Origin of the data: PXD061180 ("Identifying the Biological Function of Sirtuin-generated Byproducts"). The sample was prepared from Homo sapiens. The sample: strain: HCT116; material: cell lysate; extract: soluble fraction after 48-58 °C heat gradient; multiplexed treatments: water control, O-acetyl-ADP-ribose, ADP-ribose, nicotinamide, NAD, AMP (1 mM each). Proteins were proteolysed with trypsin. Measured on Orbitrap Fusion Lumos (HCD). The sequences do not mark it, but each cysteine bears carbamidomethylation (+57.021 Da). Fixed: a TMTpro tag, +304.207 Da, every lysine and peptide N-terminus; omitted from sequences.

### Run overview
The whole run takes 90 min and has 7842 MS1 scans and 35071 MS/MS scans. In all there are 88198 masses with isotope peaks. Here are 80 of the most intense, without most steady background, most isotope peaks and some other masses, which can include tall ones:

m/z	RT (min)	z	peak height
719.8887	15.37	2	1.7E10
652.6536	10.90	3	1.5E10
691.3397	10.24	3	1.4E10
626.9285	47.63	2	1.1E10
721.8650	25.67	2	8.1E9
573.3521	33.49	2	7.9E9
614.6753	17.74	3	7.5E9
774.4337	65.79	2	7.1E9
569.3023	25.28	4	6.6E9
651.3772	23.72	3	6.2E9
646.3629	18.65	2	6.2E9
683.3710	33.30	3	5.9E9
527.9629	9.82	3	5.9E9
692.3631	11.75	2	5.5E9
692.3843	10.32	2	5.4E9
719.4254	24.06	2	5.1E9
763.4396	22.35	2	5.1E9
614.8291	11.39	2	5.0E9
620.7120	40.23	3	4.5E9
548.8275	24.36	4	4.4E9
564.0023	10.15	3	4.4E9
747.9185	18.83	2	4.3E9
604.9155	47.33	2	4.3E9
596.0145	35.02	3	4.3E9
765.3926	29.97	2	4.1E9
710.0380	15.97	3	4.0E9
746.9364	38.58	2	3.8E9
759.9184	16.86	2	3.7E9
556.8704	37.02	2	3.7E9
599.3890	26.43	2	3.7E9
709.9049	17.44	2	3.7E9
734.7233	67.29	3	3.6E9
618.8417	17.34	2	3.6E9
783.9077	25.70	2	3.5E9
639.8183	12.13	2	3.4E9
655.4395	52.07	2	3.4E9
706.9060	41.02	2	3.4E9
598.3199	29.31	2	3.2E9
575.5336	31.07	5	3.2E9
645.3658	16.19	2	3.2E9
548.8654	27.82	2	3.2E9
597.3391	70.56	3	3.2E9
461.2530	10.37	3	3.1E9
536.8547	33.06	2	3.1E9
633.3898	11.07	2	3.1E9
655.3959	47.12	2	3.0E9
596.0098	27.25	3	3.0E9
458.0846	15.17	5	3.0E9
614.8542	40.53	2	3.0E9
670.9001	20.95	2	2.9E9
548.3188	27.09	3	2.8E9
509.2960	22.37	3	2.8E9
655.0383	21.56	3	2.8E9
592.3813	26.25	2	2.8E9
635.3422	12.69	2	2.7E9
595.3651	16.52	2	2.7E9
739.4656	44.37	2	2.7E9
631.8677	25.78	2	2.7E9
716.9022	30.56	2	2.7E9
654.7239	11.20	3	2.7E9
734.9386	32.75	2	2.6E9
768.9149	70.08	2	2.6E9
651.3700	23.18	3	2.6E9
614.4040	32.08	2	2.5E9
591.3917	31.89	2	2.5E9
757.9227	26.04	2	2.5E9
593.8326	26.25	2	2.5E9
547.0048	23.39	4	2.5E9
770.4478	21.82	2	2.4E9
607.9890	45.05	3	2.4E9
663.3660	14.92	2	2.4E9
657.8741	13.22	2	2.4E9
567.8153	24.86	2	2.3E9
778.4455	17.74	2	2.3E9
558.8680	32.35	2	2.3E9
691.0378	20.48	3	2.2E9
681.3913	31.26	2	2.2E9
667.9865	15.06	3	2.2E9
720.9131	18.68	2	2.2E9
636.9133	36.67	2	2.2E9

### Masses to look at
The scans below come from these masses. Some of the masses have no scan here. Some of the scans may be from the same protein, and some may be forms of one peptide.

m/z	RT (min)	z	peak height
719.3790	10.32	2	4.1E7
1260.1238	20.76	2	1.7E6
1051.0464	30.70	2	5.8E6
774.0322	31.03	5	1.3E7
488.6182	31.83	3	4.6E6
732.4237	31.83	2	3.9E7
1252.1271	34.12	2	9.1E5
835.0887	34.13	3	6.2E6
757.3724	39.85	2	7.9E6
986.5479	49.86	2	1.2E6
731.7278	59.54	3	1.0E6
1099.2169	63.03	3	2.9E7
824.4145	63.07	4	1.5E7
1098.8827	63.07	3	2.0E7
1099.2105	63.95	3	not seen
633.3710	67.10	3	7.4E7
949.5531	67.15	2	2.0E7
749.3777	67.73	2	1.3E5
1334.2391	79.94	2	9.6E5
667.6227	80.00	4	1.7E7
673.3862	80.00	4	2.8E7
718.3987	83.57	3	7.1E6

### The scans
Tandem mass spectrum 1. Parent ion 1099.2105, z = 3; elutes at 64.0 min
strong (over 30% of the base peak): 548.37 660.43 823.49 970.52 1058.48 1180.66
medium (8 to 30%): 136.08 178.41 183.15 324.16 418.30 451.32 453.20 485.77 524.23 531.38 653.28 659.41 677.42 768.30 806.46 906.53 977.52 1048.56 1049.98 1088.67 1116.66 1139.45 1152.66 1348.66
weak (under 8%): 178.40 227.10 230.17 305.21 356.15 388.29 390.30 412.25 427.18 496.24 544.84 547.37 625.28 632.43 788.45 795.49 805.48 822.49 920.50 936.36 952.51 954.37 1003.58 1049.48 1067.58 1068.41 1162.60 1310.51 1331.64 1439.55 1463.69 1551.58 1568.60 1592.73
Best candidate: LLEYM[+15.9949]PLPPEEAEN[+0.9840]GENAGNEEPK
Estimated probability: 99%
Not ruled out: -
Source protein: Apoptosis inhibitor 5 (API5, Q9BZZ5)
Ion assignments: 136.08 immonium Y; 227.10 PE internal; 305.21 cleaved tag; 324.16 PPE internal; 356.15 PEE internal; 390.30 a_1; 418.30 b_1; 427.18 PEEA internal; 451.32 y_1; 453.20 PPEE internal; 524.23 PPEEA internal; 531.38 b_2; 548.37 y_2; 632.43 a_3; 653.28 PPEEAE internal; 659.41 y_3-H2O; 660.43 b_3; 677.42 y_3; 788.45 y_4-H2O; 795.49 a_4; 805.48 b_4-H2O; 806.46 y_4; 823.49 b_4; 906.53 b_5-CH4SO; 920.50 y_5; 952.51 b_5-H2O; 970.52 b_5; 977.52 y_6; 1003.58 b_6-CH4SO; 1048.56 y_7; 1049.48 y_17-H2O++; 1049.98 y_17-NH3++; 1058.48 y_17++; 1067.58 b_6; 1116.66 b_7-CH4SO; 1152.66 a_7; 1162.60 y_8; 1180.66 b_7; 1331.64 y_10-NH3; 1348.66 y_10; 1463.69 y_11; 1592.73 y_12

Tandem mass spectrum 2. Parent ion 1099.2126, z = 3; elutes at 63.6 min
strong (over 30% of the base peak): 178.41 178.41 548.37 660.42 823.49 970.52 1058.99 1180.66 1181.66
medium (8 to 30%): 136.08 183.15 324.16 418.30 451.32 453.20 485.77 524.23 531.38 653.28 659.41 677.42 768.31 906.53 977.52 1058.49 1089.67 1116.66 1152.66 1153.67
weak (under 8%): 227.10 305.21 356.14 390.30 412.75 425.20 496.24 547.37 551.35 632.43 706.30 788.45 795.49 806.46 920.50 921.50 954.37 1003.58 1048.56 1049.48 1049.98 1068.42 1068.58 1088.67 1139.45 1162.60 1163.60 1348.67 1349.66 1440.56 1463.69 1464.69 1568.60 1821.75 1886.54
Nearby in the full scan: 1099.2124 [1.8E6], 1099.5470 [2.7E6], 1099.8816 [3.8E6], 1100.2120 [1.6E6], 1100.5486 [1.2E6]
Same precursor as scan 1 and at about the same time. The peaks in common include that scan's y_4, y_5, y_6, y_7, y_8, y_10, y_11 and y_17++.
Best candidate: LLEYM[+15.9949]PLPPEEAEN[+0.9840]GENAGNEEPK
Estimated probability: 98%
Not ruled out: -
Source protein: Apoptosis inhibitor 5 (API5, Q9BZZ5)
Ion assignments: 136.08 immonium Y; 227.10 PE internal; 305.21 cleaved tag; 324.16 PPE internal; 356.14 PEE internal; 390.30 a_1; 418.30 b_1; 451.32 y_1; 453.20 PPEE internal; 524.23 PPEEA internal; 531.38 b_2; 548.37 y_2; 632.43 a_3; 653.28 PPEEAE internal; 659.41 y_3-H2O; 660.42 b_3; 677.42 y_3; 788.45 y_4-H2O; 795.49 a_4; 806.46 y_4; 823.49 b_4; 906.53 b_5-CH4SO; 920.50 y_5; 921.50 y_5 13C; 970.52 b_5; 977.52 y_6; 1003.58 b_6-CH4SO; 1048.56 y_7; 1049.48 y_17-H2O++; 1049.98 y_17-NH3++; 1058.49 y_17++; 1058.99 y_17++ 13C; 1116.66 b_7-CH4SO; 1152.66 a_7; 1153.67 a_7 13C; 1162.60 y_8; 1163.60 y_8 13C; 1180.66 b_7; 1181.66 b_7 13C; 1348.67 y_10; 1349.66 y_10 13C; 1463.69 y_11; 1464.69 y_11 13C

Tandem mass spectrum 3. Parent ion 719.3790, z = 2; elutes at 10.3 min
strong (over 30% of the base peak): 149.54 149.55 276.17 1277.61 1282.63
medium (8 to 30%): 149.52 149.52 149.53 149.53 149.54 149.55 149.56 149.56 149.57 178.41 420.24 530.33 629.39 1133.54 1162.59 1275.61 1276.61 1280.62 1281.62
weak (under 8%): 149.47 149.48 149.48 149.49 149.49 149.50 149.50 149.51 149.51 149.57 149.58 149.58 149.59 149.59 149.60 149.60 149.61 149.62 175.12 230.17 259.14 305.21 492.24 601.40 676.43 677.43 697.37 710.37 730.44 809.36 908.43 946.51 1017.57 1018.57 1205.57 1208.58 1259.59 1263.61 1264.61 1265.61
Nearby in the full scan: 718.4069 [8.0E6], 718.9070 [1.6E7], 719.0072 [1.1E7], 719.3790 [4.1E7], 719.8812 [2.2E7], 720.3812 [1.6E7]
Best candidate: PQVTSETDTR
Estimated probability: 99%
Not ruled out: -
Source protein: RAC-alpha serine/threonine-protein kinase (AKT1, P31749) (or a close relative)
Ion assignments: 175.12 y_1; 259.14 y_2-NH3; 276.17 y_2; 305.21 cleaved tag; 492.24 y_4; 530.33 b_2; 601.40 a_3; 629.39 b_3; 710.37 precursor-H2O++; 730.44 b_4; 809.36 y_7; 908.43 y_8; 946.51 b_6; 1162.59 b_8

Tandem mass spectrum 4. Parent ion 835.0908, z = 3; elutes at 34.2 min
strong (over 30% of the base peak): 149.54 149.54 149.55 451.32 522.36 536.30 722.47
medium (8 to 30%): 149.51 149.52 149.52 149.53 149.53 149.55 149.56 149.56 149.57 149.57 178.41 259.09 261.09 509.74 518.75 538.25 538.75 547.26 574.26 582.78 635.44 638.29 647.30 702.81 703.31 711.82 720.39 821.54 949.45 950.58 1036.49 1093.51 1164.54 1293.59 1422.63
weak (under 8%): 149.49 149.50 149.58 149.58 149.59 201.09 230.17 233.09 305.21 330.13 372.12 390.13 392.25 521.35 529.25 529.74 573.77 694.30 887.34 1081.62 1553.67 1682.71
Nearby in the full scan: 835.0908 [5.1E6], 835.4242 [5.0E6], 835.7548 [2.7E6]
Best candidate: SGSPSDNSGAEEMEVSLAK
Estimated probability: 99%
Not ruled out: -
Source protein: RAC-alpha serine/threonine-protein kinase (AKT1, P31749)
Ion assignments: 201.09 AE internal; 233.09 EM-CO internal; 259.09 EE internal; 261.09 EM internal; 305.21 cleaved tag; 330.13 AEE internal; 372.12 EEM-H2O internal; 390.13 EEM internal; 392.25 b_1; 451.32 y_1; 522.36 y_2; 536.30 b_3; 635.44 y_3; 720.39 b_5; 722.47 y_4; 821.54 y_5; 949.45 b_7; 950.58 y_6; 1036.49 b_8; 1081.62 y_7; 1093.51 b_9; 1164.54 b_10; 1293.59 b_11; 1422.63 b_12; 1553.67 b_13; 1682.71 b_14

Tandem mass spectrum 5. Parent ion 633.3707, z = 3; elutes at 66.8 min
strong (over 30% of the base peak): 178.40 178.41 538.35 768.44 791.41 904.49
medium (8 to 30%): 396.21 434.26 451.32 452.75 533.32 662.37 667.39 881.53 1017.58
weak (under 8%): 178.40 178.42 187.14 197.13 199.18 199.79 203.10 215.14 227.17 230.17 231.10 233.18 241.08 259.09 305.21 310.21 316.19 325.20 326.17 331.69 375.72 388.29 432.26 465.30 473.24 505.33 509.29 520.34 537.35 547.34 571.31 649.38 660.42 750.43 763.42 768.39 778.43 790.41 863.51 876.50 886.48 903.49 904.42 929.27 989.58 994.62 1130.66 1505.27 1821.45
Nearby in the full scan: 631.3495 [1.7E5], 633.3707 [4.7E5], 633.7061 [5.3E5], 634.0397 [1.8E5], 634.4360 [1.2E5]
Best candidate: EVEELILTESK
Estimated probability: 99%
Not ruled out: -
Source protein: Apoptosis inhibitor 5 (API5, Q9BZZ5)
Ion assignments: 187.14 LT-CO internal; 197.13 LT-H2O internal; 199.18 LI-CO internal; 203.10 TE-CO internal; 215.14 LT internal; 227.17 LI internal; 231.10 TE internal; 241.08 EE-H2O internal; 259.09 EE internal; 305.21 cleaved tag; 325.20 y_3-H2O++; 375.72 y_4-H2O++; 432.26 y_5-H2O++; 434.26 b_1; 451.32 y_1; 505.33 a_2; 520.34 y_2-H2O; 533.32 b_2; 538.35 y_2; 649.38 y_3-H2O; 662.37 b_3; 667.39 y_3; 750.43 y_4-H2O; 763.42 a_4; 768.44 y_4; 791.41 b_4; 863.51 y_5-H2O; 876.50 a_5; 881.53 y_5; 886.48 b_5-H2O; 904.49 b_5; 989.58 a_6; 994.62 y_6; 1017.58 b_6; 1130.66 b_7

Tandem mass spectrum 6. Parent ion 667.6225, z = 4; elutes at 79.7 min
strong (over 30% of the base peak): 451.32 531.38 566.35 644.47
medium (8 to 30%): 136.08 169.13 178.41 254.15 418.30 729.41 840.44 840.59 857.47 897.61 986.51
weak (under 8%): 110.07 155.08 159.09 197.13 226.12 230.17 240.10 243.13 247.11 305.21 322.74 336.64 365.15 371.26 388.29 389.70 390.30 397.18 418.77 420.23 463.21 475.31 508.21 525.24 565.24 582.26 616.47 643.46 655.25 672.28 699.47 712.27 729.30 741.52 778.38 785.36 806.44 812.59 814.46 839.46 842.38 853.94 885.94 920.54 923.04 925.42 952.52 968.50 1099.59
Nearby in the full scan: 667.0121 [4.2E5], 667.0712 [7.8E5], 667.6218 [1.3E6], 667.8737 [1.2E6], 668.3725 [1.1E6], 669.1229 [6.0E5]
Best candidate: LILPVGPAGGNQM[+15.9949]LEQYDK
Estimated probability: 99%
Not ruled out: -
Source protein: Protein-L-isoaspartate(D-aspartate) O-methyltransferase (PCMT1, P22061)
Ion assignments: 136.08 immonium Y; 155.08 GP internal; 169.13 PV-CO internal; 197.13 PV internal; 226.12 GPA internal; 243.13 LE internal; 254.15 PVG internal; 305.21 cleaved tag; 390.30 a_1; 397.18 PAGGN internal; 418.30 b_1; 420.23 y_4-H2O++; 451.32 y_1; 525.24 PAGGNQ internal; 531.38 b_2; 566.35 y_2; 616.47 a_3; 644.47 b_3; 729.41 y_3; 741.52 b_4; 812.59 a_5; 839.46 y_4-H2O; 840.44 y_4-NH3; 840.59 b_5; 853.94 y_13-CH4SO++; 857.47 y_4; 885.94 y_13++; 897.61 b_6; 968.50 y_5-H2O; 986.51 y_5; 1099.59 y_6

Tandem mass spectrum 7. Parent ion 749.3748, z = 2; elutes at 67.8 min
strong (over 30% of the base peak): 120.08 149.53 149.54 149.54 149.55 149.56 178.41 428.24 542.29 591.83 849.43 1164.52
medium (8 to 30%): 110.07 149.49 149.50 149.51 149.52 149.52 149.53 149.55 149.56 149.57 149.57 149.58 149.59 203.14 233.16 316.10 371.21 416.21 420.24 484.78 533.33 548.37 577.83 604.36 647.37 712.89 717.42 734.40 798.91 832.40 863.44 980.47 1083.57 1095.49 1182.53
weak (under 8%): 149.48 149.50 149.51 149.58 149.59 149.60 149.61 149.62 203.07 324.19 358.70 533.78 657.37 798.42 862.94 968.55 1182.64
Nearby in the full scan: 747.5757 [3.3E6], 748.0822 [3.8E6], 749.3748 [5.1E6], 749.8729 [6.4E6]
Best candidate: DLNSDMDSILA
Estimated probability: 99%
Not ruled out: -
Source protein: Trifunctional enzyme subunit alpha, mitochondrial (HADHA, P40939)
Ion assignments: 203.14 y_2; 420.24 b_1; 533.33 b_2; 647.37 b_3; 734.40 b_4; 832.40 b_5-NH3; 849.43 b_5; 980.47 b_6; 1095.49 b_7; 1164.52 b_8-H2O; 1182.53 b_8

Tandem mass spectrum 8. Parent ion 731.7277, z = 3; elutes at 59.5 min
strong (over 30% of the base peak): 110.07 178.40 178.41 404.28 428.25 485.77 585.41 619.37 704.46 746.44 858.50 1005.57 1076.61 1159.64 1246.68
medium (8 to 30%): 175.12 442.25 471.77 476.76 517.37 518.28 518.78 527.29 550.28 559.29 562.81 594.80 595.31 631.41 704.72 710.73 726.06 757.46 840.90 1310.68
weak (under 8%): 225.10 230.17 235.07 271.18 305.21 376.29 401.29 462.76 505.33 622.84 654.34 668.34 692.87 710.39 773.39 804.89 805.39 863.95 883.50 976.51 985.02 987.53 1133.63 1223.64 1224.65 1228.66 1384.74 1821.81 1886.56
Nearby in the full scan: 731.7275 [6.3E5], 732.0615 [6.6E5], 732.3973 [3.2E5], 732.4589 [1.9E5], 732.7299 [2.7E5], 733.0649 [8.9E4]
Best candidate: VLNDHSM[+15.9949]AFTGDALLIR
Estimated probability: 99%
Not ruled out: -
Source protein: Persulfide dioxygenase ETHE1, mitochondrial (ETHE1, O95571)
Ion assignments: 110.07 immonium H; 175.12 y_1; 225.10 HS internal; 235.07 SM[+15.9949] internal; 271.18 y_2-NH3; 305.21 cleaved tag; 376.29 a_1; 401.29 y_3; 404.28 b_1; 442.25 b_5++; 476.76 b_6-H2O++; 485.77 b_6++; 517.37 b_2; 550.28 b_7-H2O++; 559.29 b_7++; 585.41 y_5; 594.80 b_8++; 595.31 b_8++ 13C; 631.41 b_3; 668.34 b_9++; 710.39 precursor-CH4SO+++; 726.06 precursor-NH3+++; 746.44 b_4; 757.46 y_7; 804.89 b_12++; 805.39 b_12++ 13C; 858.50 y_8; 883.50 b_5; 1005.57 y_9; 1076.61 y_10; 1159.64 y_11-CH4SO; 1223.64 y_11; 1224.65 y_11 13C; 1246.68 y_12-CH4SO; 1310.68 y_12

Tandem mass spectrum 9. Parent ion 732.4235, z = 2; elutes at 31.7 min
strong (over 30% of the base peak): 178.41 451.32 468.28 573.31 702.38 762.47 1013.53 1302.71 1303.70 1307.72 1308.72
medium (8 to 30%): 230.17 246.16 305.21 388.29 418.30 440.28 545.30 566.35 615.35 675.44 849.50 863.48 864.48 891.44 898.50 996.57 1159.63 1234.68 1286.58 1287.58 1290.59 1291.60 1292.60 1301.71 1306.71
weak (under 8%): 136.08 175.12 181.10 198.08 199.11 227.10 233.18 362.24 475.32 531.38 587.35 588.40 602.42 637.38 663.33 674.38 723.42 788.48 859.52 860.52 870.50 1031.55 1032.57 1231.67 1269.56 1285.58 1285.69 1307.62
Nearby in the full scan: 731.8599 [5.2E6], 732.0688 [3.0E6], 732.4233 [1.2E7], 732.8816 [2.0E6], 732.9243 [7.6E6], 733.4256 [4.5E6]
Best candidate: YFSPVDK
Estimated probability: 95%
Not ruled out: -
Source protein: Trifunctional enzyme subunit alpha, mitochondrial (HADHA, P40939)
Ion assignments: 136.08 immonium Y; 305.21 cleaved tag; 440.28 a_1; 451.32 y_1; 468.28 b_1; 566.35 y_2; 587.35 a_2; 615.35 b_2; 674.38 a_3; 702.38 b_3; 723.42 precursor-H2O++; 762.47 y_4; 849.50 y_5; 870.50 a_5; 898.50 b_5; 996.57 y_6; 1013.53 b_6

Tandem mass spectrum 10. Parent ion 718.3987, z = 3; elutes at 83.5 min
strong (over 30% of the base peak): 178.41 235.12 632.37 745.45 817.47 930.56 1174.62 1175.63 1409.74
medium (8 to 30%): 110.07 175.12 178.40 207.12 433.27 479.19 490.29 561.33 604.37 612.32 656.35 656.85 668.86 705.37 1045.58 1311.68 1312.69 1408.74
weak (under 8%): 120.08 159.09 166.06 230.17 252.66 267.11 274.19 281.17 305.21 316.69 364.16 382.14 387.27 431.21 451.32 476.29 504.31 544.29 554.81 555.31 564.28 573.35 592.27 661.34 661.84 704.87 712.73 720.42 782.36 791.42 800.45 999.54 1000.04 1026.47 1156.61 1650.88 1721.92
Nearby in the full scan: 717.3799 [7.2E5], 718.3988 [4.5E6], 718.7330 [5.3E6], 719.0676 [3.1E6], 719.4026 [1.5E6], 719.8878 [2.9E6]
Best candidate: QAGALPHEDLPFWLVR
Estimated probability: 99%
Not ruled out: -
Source protein: Lipase maturation factor 2 (LMF2, Q9BU23)
Ion assignments: 110.07 immonium H; 120.08 immonium F; 159.09 immonium W; 175.12 y_1; 207.12 PH-CO internal; 235.12 PH internal; 267.11 HE internal; 274.19 y_2; 305.21 cleaved tag; 364.16 PHE internal; 382.14 HED internal; 387.27 y_3; 431.21 PFW internal; 433.27 b_1; 479.19 PHED internal; 490.29 b_7++; 504.31 b_2; 544.29 LPFW internal; 554.81 b_8++; 555.31 b_8++ 13C; 561.33 b_3; 573.35 y_4; 592.27 PHEDL internal; 604.37 a_4; 612.32 b_9++; 632.37 b_4; 656.35 y_10++; 668.86 b_10++; 704.87 y_11++; 712.73 precursor-NH3+++; 720.42 y_5; 745.45 b_5; 800.45 y_6-NH3; 817.47 y_6; 930.56 y_7; 1045.58 y_8; 1156.61 y_9-H2O; 1174.62 y_9; 1175.63 y_9 13C; 1311.68 y_10; 1312.69 y_10 13C; 1408.74 y_11; 1409.74 y_11 13C

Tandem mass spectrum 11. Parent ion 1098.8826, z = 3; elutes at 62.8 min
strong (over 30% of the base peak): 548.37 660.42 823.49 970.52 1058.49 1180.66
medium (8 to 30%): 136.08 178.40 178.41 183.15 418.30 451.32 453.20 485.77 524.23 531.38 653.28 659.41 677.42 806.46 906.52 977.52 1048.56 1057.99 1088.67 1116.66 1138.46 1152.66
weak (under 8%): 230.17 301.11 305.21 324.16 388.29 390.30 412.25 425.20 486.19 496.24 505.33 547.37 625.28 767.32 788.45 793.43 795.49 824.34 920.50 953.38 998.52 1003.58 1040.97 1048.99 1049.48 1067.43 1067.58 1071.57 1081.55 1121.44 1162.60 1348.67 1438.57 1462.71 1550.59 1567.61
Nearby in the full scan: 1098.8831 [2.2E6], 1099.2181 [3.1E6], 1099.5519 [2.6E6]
Compared with scan 1, this peptide measures about 0.98 Da lighter. Recurring here: scan 1's y_2, y_3, y_4, y_5, y_6, y_7, y_8 and y_10. Shifted by that mass, divided by the ion's charge: that scan's y_11 to 1462.71, y_17++ to 1057.99.
Best candidate: LLEYM[+15.9949]PLPPEEAENGENAGNEEPK
Estimated probability: 99%
Not ruled out: -
Source protein: Apoptosis inhibitor 5 (API5, Q9BZZ5)
Ion assignments: 136.08 immonium Y; 301.11 ENG internal; 305.21 cleaved tag; 324.16 PPE internal; 390.30 a_1; 418.30 b_1; 451.32 y_1; 453.20 PPEE internal; 524.23 PPEEA internal; 531.38 b_2; 548.37 y_2; 653.28 PPEEAE internal; 659.41 y_3-H2O; 660.42 b_3; 677.42 y_3; 788.45 y_4-H2O; 795.49 a_4; 806.46 y_4; 823.49 b_4; 906.52 b_5-CH4SO; 920.50 y_5; 970.52 b_5; 977.52 y_6; 1003.58 b_6-CH4SO; 1048.56 y_7; 1048.99 y_17-H2O++; 1049.48 y_17-NH3++; 1057.99 y_17++; 1058.49 y_17++ 13C; 1067.58 b_6; 1116.66 b_7-CH4SO; 1152.66 a_7; 1162.60 y_8; 1180.66 b_7; 1348.67 y_10; 1462.71 y_11

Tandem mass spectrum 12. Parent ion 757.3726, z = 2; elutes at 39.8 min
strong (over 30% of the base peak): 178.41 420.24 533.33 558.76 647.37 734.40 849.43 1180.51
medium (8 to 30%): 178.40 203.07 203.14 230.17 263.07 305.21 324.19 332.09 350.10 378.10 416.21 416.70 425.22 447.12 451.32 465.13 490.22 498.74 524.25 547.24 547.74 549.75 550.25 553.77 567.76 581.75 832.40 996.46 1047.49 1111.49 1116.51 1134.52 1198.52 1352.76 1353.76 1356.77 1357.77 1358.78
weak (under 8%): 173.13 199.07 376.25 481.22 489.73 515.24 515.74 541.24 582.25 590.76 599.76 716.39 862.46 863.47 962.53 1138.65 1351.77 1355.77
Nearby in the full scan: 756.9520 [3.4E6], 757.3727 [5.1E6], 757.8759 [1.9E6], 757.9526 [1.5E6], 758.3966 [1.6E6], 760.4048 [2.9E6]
Relative to scan 7, the neutral mass is about 16.00 Da heavier. Recurring here: scan 7's b_1, b_2, b_3, b_4, b_5 and y_2. Shifted by that mass: scan 7's b_6 to 996.46, b_7 to 1111.49, b_8 to 1198.52.
Best candidate: DLNSDM[+15.9949]DSILA
Estimated probability: 99%
Not ruled out: -
Source protein: Trifunctional enzyme subunit alpha, mitochondrial (HADHA, P40939)
Ion assignments: 203.14 y_2; 305.21 cleaved tag; 332.09 SDM[+15.9949]-H2O internal; 350.10 SDM[+15.9949] internal; 378.10 DM[+15.9949]D internal; 420.24 b_1; 465.13 SDM[+15.9949]D internal; 533.33 b_2; 647.37 b_3; 716.39 b_4-H2O; 734.40 b_4; 832.40 b_5-NH3; 849.43 b_5; 996.46 b_6; 1047.49 b_7-CH4SO; 1111.49 b_7; 1134.52 b_8-CH4SO; 1180.51 b_8-H2O; 1198.52 b_8

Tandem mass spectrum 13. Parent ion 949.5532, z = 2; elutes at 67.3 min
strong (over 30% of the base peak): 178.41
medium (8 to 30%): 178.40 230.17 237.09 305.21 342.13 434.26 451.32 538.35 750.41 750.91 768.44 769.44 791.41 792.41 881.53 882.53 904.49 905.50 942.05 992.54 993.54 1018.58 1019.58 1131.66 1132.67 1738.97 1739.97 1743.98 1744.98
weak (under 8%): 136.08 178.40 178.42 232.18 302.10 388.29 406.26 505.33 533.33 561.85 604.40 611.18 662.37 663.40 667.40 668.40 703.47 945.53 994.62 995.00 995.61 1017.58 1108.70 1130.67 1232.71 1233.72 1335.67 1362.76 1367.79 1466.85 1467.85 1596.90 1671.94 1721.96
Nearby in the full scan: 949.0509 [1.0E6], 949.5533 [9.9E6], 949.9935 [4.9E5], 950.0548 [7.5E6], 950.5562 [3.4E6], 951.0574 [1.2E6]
Same neutral mass as scan 5, in a different charge state. Recurring here: that scan's b_6, b_7, y_1, y_2, y_3, y_4, y_5 and y_6.
Best candidate: EVEELILTESK
Estimated probability: 99%
Not ruled out: -
Source protein: Apoptosis inhibitor 5 (API5, Q9BZZ5)
Ion assignments: 305.21 cleaved tag; 406.26 a_1; 434.26 b_1; 451.32 y_1; 505.33 a_2; 533.33 b_2; 538.35 y_2; 662.37 b_3; 667.40 y_3; 768.44 y_4; 791.41 b_4; 881.53 y_5; 904.49 b_5; 994.62 y_6; 1017.58 b_6; 1130.67 b_7

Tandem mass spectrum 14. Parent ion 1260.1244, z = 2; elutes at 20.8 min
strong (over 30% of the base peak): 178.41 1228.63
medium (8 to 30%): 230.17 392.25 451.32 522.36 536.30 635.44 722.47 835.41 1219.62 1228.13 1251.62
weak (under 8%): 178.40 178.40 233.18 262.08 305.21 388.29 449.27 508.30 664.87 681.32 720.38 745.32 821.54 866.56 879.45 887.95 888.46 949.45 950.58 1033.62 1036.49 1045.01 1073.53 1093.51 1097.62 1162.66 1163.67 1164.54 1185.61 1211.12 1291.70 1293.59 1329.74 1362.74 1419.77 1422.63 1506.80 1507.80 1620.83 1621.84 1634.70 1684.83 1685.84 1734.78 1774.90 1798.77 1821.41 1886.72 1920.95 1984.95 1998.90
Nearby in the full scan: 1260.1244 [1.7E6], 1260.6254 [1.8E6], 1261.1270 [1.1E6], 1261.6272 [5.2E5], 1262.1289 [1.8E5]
Compared with scan 4, the neutral mass is about 15.98 Da heavier. Recurring here: scan 4's b_11, b_12, y_1, y_2, y_3, y_4, y_5 and y_6. Shifted by that mass: scan 4's y_7 to 1097.62.
Best candidate: SGSPSDNSGAEEM[+15.9949]EVSLAK
Estimated probability: 99%
Not ruled out: -
Source protein: RAC-alpha serine/threonine-protein kinase (AKT1, P31749)
Ion assignments: 305.21 cleaved tag; 392.25 b_1; 449.27 b_2; 451.32 y_1; 508.30 a_3; 522.36 y_2; 536.30 b_3; 635.44 y_3; 720.38 b_5; 722.47 y_4; 821.54 y_5; 835.41 b_6; 949.45 b_7; 950.58 y_6; 1033.62 y_7-CH4SO; 1036.49 b_8; 1093.51 b_9; 1097.62 y_7; 1162.66 y_8-CH4SO; 1163.67 y_8-CH4SO 13C; 1164.54 b_10; 1228.13 precursor-CH4SO++; 1291.70 y_9-CH4SO; 1293.59 b_11; 1362.74 y_10-CH4SO; 1419.77 y_11-CH4SO; 1422.63 b_12; 1506.80 y_12-CH4SO; 1507.80 y_12-CH4SO 13C; 1620.83 y_13-CH4SO; 1634.70 b_14-CH4SO; 1684.83 y_13; 1685.84 y_13 13C

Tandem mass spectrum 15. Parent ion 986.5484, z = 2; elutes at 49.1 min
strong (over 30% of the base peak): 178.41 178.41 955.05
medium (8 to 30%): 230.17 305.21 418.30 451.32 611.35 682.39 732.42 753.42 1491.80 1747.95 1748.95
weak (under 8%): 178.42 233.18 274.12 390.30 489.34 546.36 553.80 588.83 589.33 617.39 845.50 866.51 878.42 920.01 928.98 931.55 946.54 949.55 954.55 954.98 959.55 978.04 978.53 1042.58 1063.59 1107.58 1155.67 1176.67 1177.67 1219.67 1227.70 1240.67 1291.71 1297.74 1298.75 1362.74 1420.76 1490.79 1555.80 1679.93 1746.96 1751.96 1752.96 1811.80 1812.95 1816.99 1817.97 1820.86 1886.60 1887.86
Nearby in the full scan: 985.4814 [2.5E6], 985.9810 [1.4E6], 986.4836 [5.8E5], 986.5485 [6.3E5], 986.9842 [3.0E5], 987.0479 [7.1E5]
Best candidate: IAGADINM[+15.9949]LAACK
Estimated probability: 99%
Not ruled out: -
Source protein: Trifunctional enzyme subunit alpha, mitochondrial (HADHA, P40939)
Ion assignments: 305.21 cleaved tag; 390.30 a_1; 418.30 b_1; 451.32 y_1; 489.34 b_2; 546.36 b_3; 611.35 y_2; 617.39 b_4; 682.39 y_3; 732.42 b_5; 753.42 y_4; 845.50 b_6; 866.51 y_5; 931.55 a_7; 949.55 y_6-CH4SO; 954.55 precursor-CH4SO++; 959.55 b_7; 1042.58 b_8-CH4SO; 1063.59 y_7-CH4SO; 1155.67 b_9-CH4SO; 1176.67 y_8-CH4SO; 1219.67 b_9; 1240.67 y_8; 1291.71 y_9-CH4SO; 1297.74 b_11-CH4SO; 1298.75 b_11-CH4SO 13C; 1362.74 y_10-CH4SO; 1490.79 y_12-CH4SO

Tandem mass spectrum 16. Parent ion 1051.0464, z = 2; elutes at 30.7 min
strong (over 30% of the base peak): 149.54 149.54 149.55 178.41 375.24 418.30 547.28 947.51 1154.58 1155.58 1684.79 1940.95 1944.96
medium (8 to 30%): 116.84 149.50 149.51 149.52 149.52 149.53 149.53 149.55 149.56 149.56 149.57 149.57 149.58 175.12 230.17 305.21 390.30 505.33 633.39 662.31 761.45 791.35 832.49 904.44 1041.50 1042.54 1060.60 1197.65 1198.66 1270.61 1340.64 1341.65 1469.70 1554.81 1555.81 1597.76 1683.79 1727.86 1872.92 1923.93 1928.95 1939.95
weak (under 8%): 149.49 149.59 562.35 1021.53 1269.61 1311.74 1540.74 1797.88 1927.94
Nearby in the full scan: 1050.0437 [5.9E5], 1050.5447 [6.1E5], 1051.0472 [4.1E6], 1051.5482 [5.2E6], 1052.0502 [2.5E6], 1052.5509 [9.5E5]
Best candidate: LSGAQADLHIEDGDSIR
Estimated probability: 99%
Not ruled out: -
Source protein: Persulfide dioxygenase ETHE1, mitochondrial (ETHE1, O95571)
Ion assignments: 175.12 y_1; 305.21 cleaved tag; 375.24 y_3; 390.30 a_1; 418.30 b_1; 505.33 b_2; 547.28 y_5; 562.35 b_3; 633.39 b_4; 662.31 y_6; 761.45 b_5; 791.35 y_7; 832.49 b_6; 904.44 y_8; 947.51 b_7; 1041.50 y_9; 1042.54 precursor-NH3++; 1060.60 b_8; 1154.58 y_10; 1155.58 y_10 13C; 1197.65 b_9; 1198.66 b_9 13C; 1269.61 y_11; 1270.61 y_11 13C; 1340.64 y_12; 1554.81 b_12; 1683.79 y_16

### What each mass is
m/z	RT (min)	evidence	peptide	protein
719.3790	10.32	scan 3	PQVTSETDTR	AKT1 (or a close relative)
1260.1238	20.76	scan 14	SGSPSDNSGAEEM[+15.9949]EVSLAK	AKT1
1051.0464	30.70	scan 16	LSGAQADLHIEDGDSIR	ETHE1
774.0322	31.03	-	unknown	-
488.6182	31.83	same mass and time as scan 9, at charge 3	YFSPVDK	HADHA
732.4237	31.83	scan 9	YFSPVDK	HADHA
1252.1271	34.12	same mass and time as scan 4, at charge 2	SGSPSDNSGAEEMEVSLAK	AKT1
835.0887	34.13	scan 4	SGSPSDNSGAEEMEVSLAK	AKT1
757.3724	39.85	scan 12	DLNSDM[+15.9949]DSILA	HADHA
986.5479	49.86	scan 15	IAGADINM[+15.9949]LAACK	HADHA
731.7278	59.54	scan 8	VLNDHSM[+15.9949]AFTGDALLIR	ETHE1
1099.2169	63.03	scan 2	LLEYM[+15.9949]PLPPEEAEN[+0.9840]GENAGNEEPK	API5
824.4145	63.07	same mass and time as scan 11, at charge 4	LLEYM[+15.9949]PLPPEEAENGENAGNEEPK	API5
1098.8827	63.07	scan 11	LLEYM[+15.9949]PLPPEEAENGENAGNEEPK	API5
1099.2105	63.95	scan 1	LLEYM[+15.9949]PLPPEEAEN[+0.9840]GENAGNEEPK	API5
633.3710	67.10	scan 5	EVEELILTESK	API5
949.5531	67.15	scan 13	EVEELILTESK	API5
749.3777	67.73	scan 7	DLNSDMDSILA	HADHA
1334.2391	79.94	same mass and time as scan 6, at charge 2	LILPVGPAGGNQM[+15.9949]LEQYDK	PCMT1
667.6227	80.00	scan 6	LILPVGPAGGNQM[+15.9949]LEQYDK	PCMT1
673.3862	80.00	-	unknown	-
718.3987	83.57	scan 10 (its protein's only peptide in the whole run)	QAGALPHEDLPFWLVR	LMF2 (rests on one peptide)

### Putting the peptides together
- Scans 1, 2, 5, 11 and 13: 2 peptides of Apoptosis inhibitor 5 (API5, Q9BZZ5). These scans cover residues 170-180 and 314-337 of its 524 residues.
- Scans 3, 4 and 14: 2 peptides of RAC-alpha serine/threonine-protein kinase (AKT1, P31749). These scans cover residues 122-140 and 427-436 of its 480 residues. 1 of the peptides could also come from a close relative.
- Scans 7, 9, 12 and 15: 3 peptides of Trifunctional enzyme subunit alpha, mitochondrial (HADHA, P40939). These scans cover residues 99-111, 499-505 and 647-657 of its 763 residues.
- Scans 8 and 16: 2 peptides of Persulfide dioxygenase ETHE1, mitochondrial (ETHE1, O95571). These scans cover residues 105-121 and 143-159 of its 254 residues.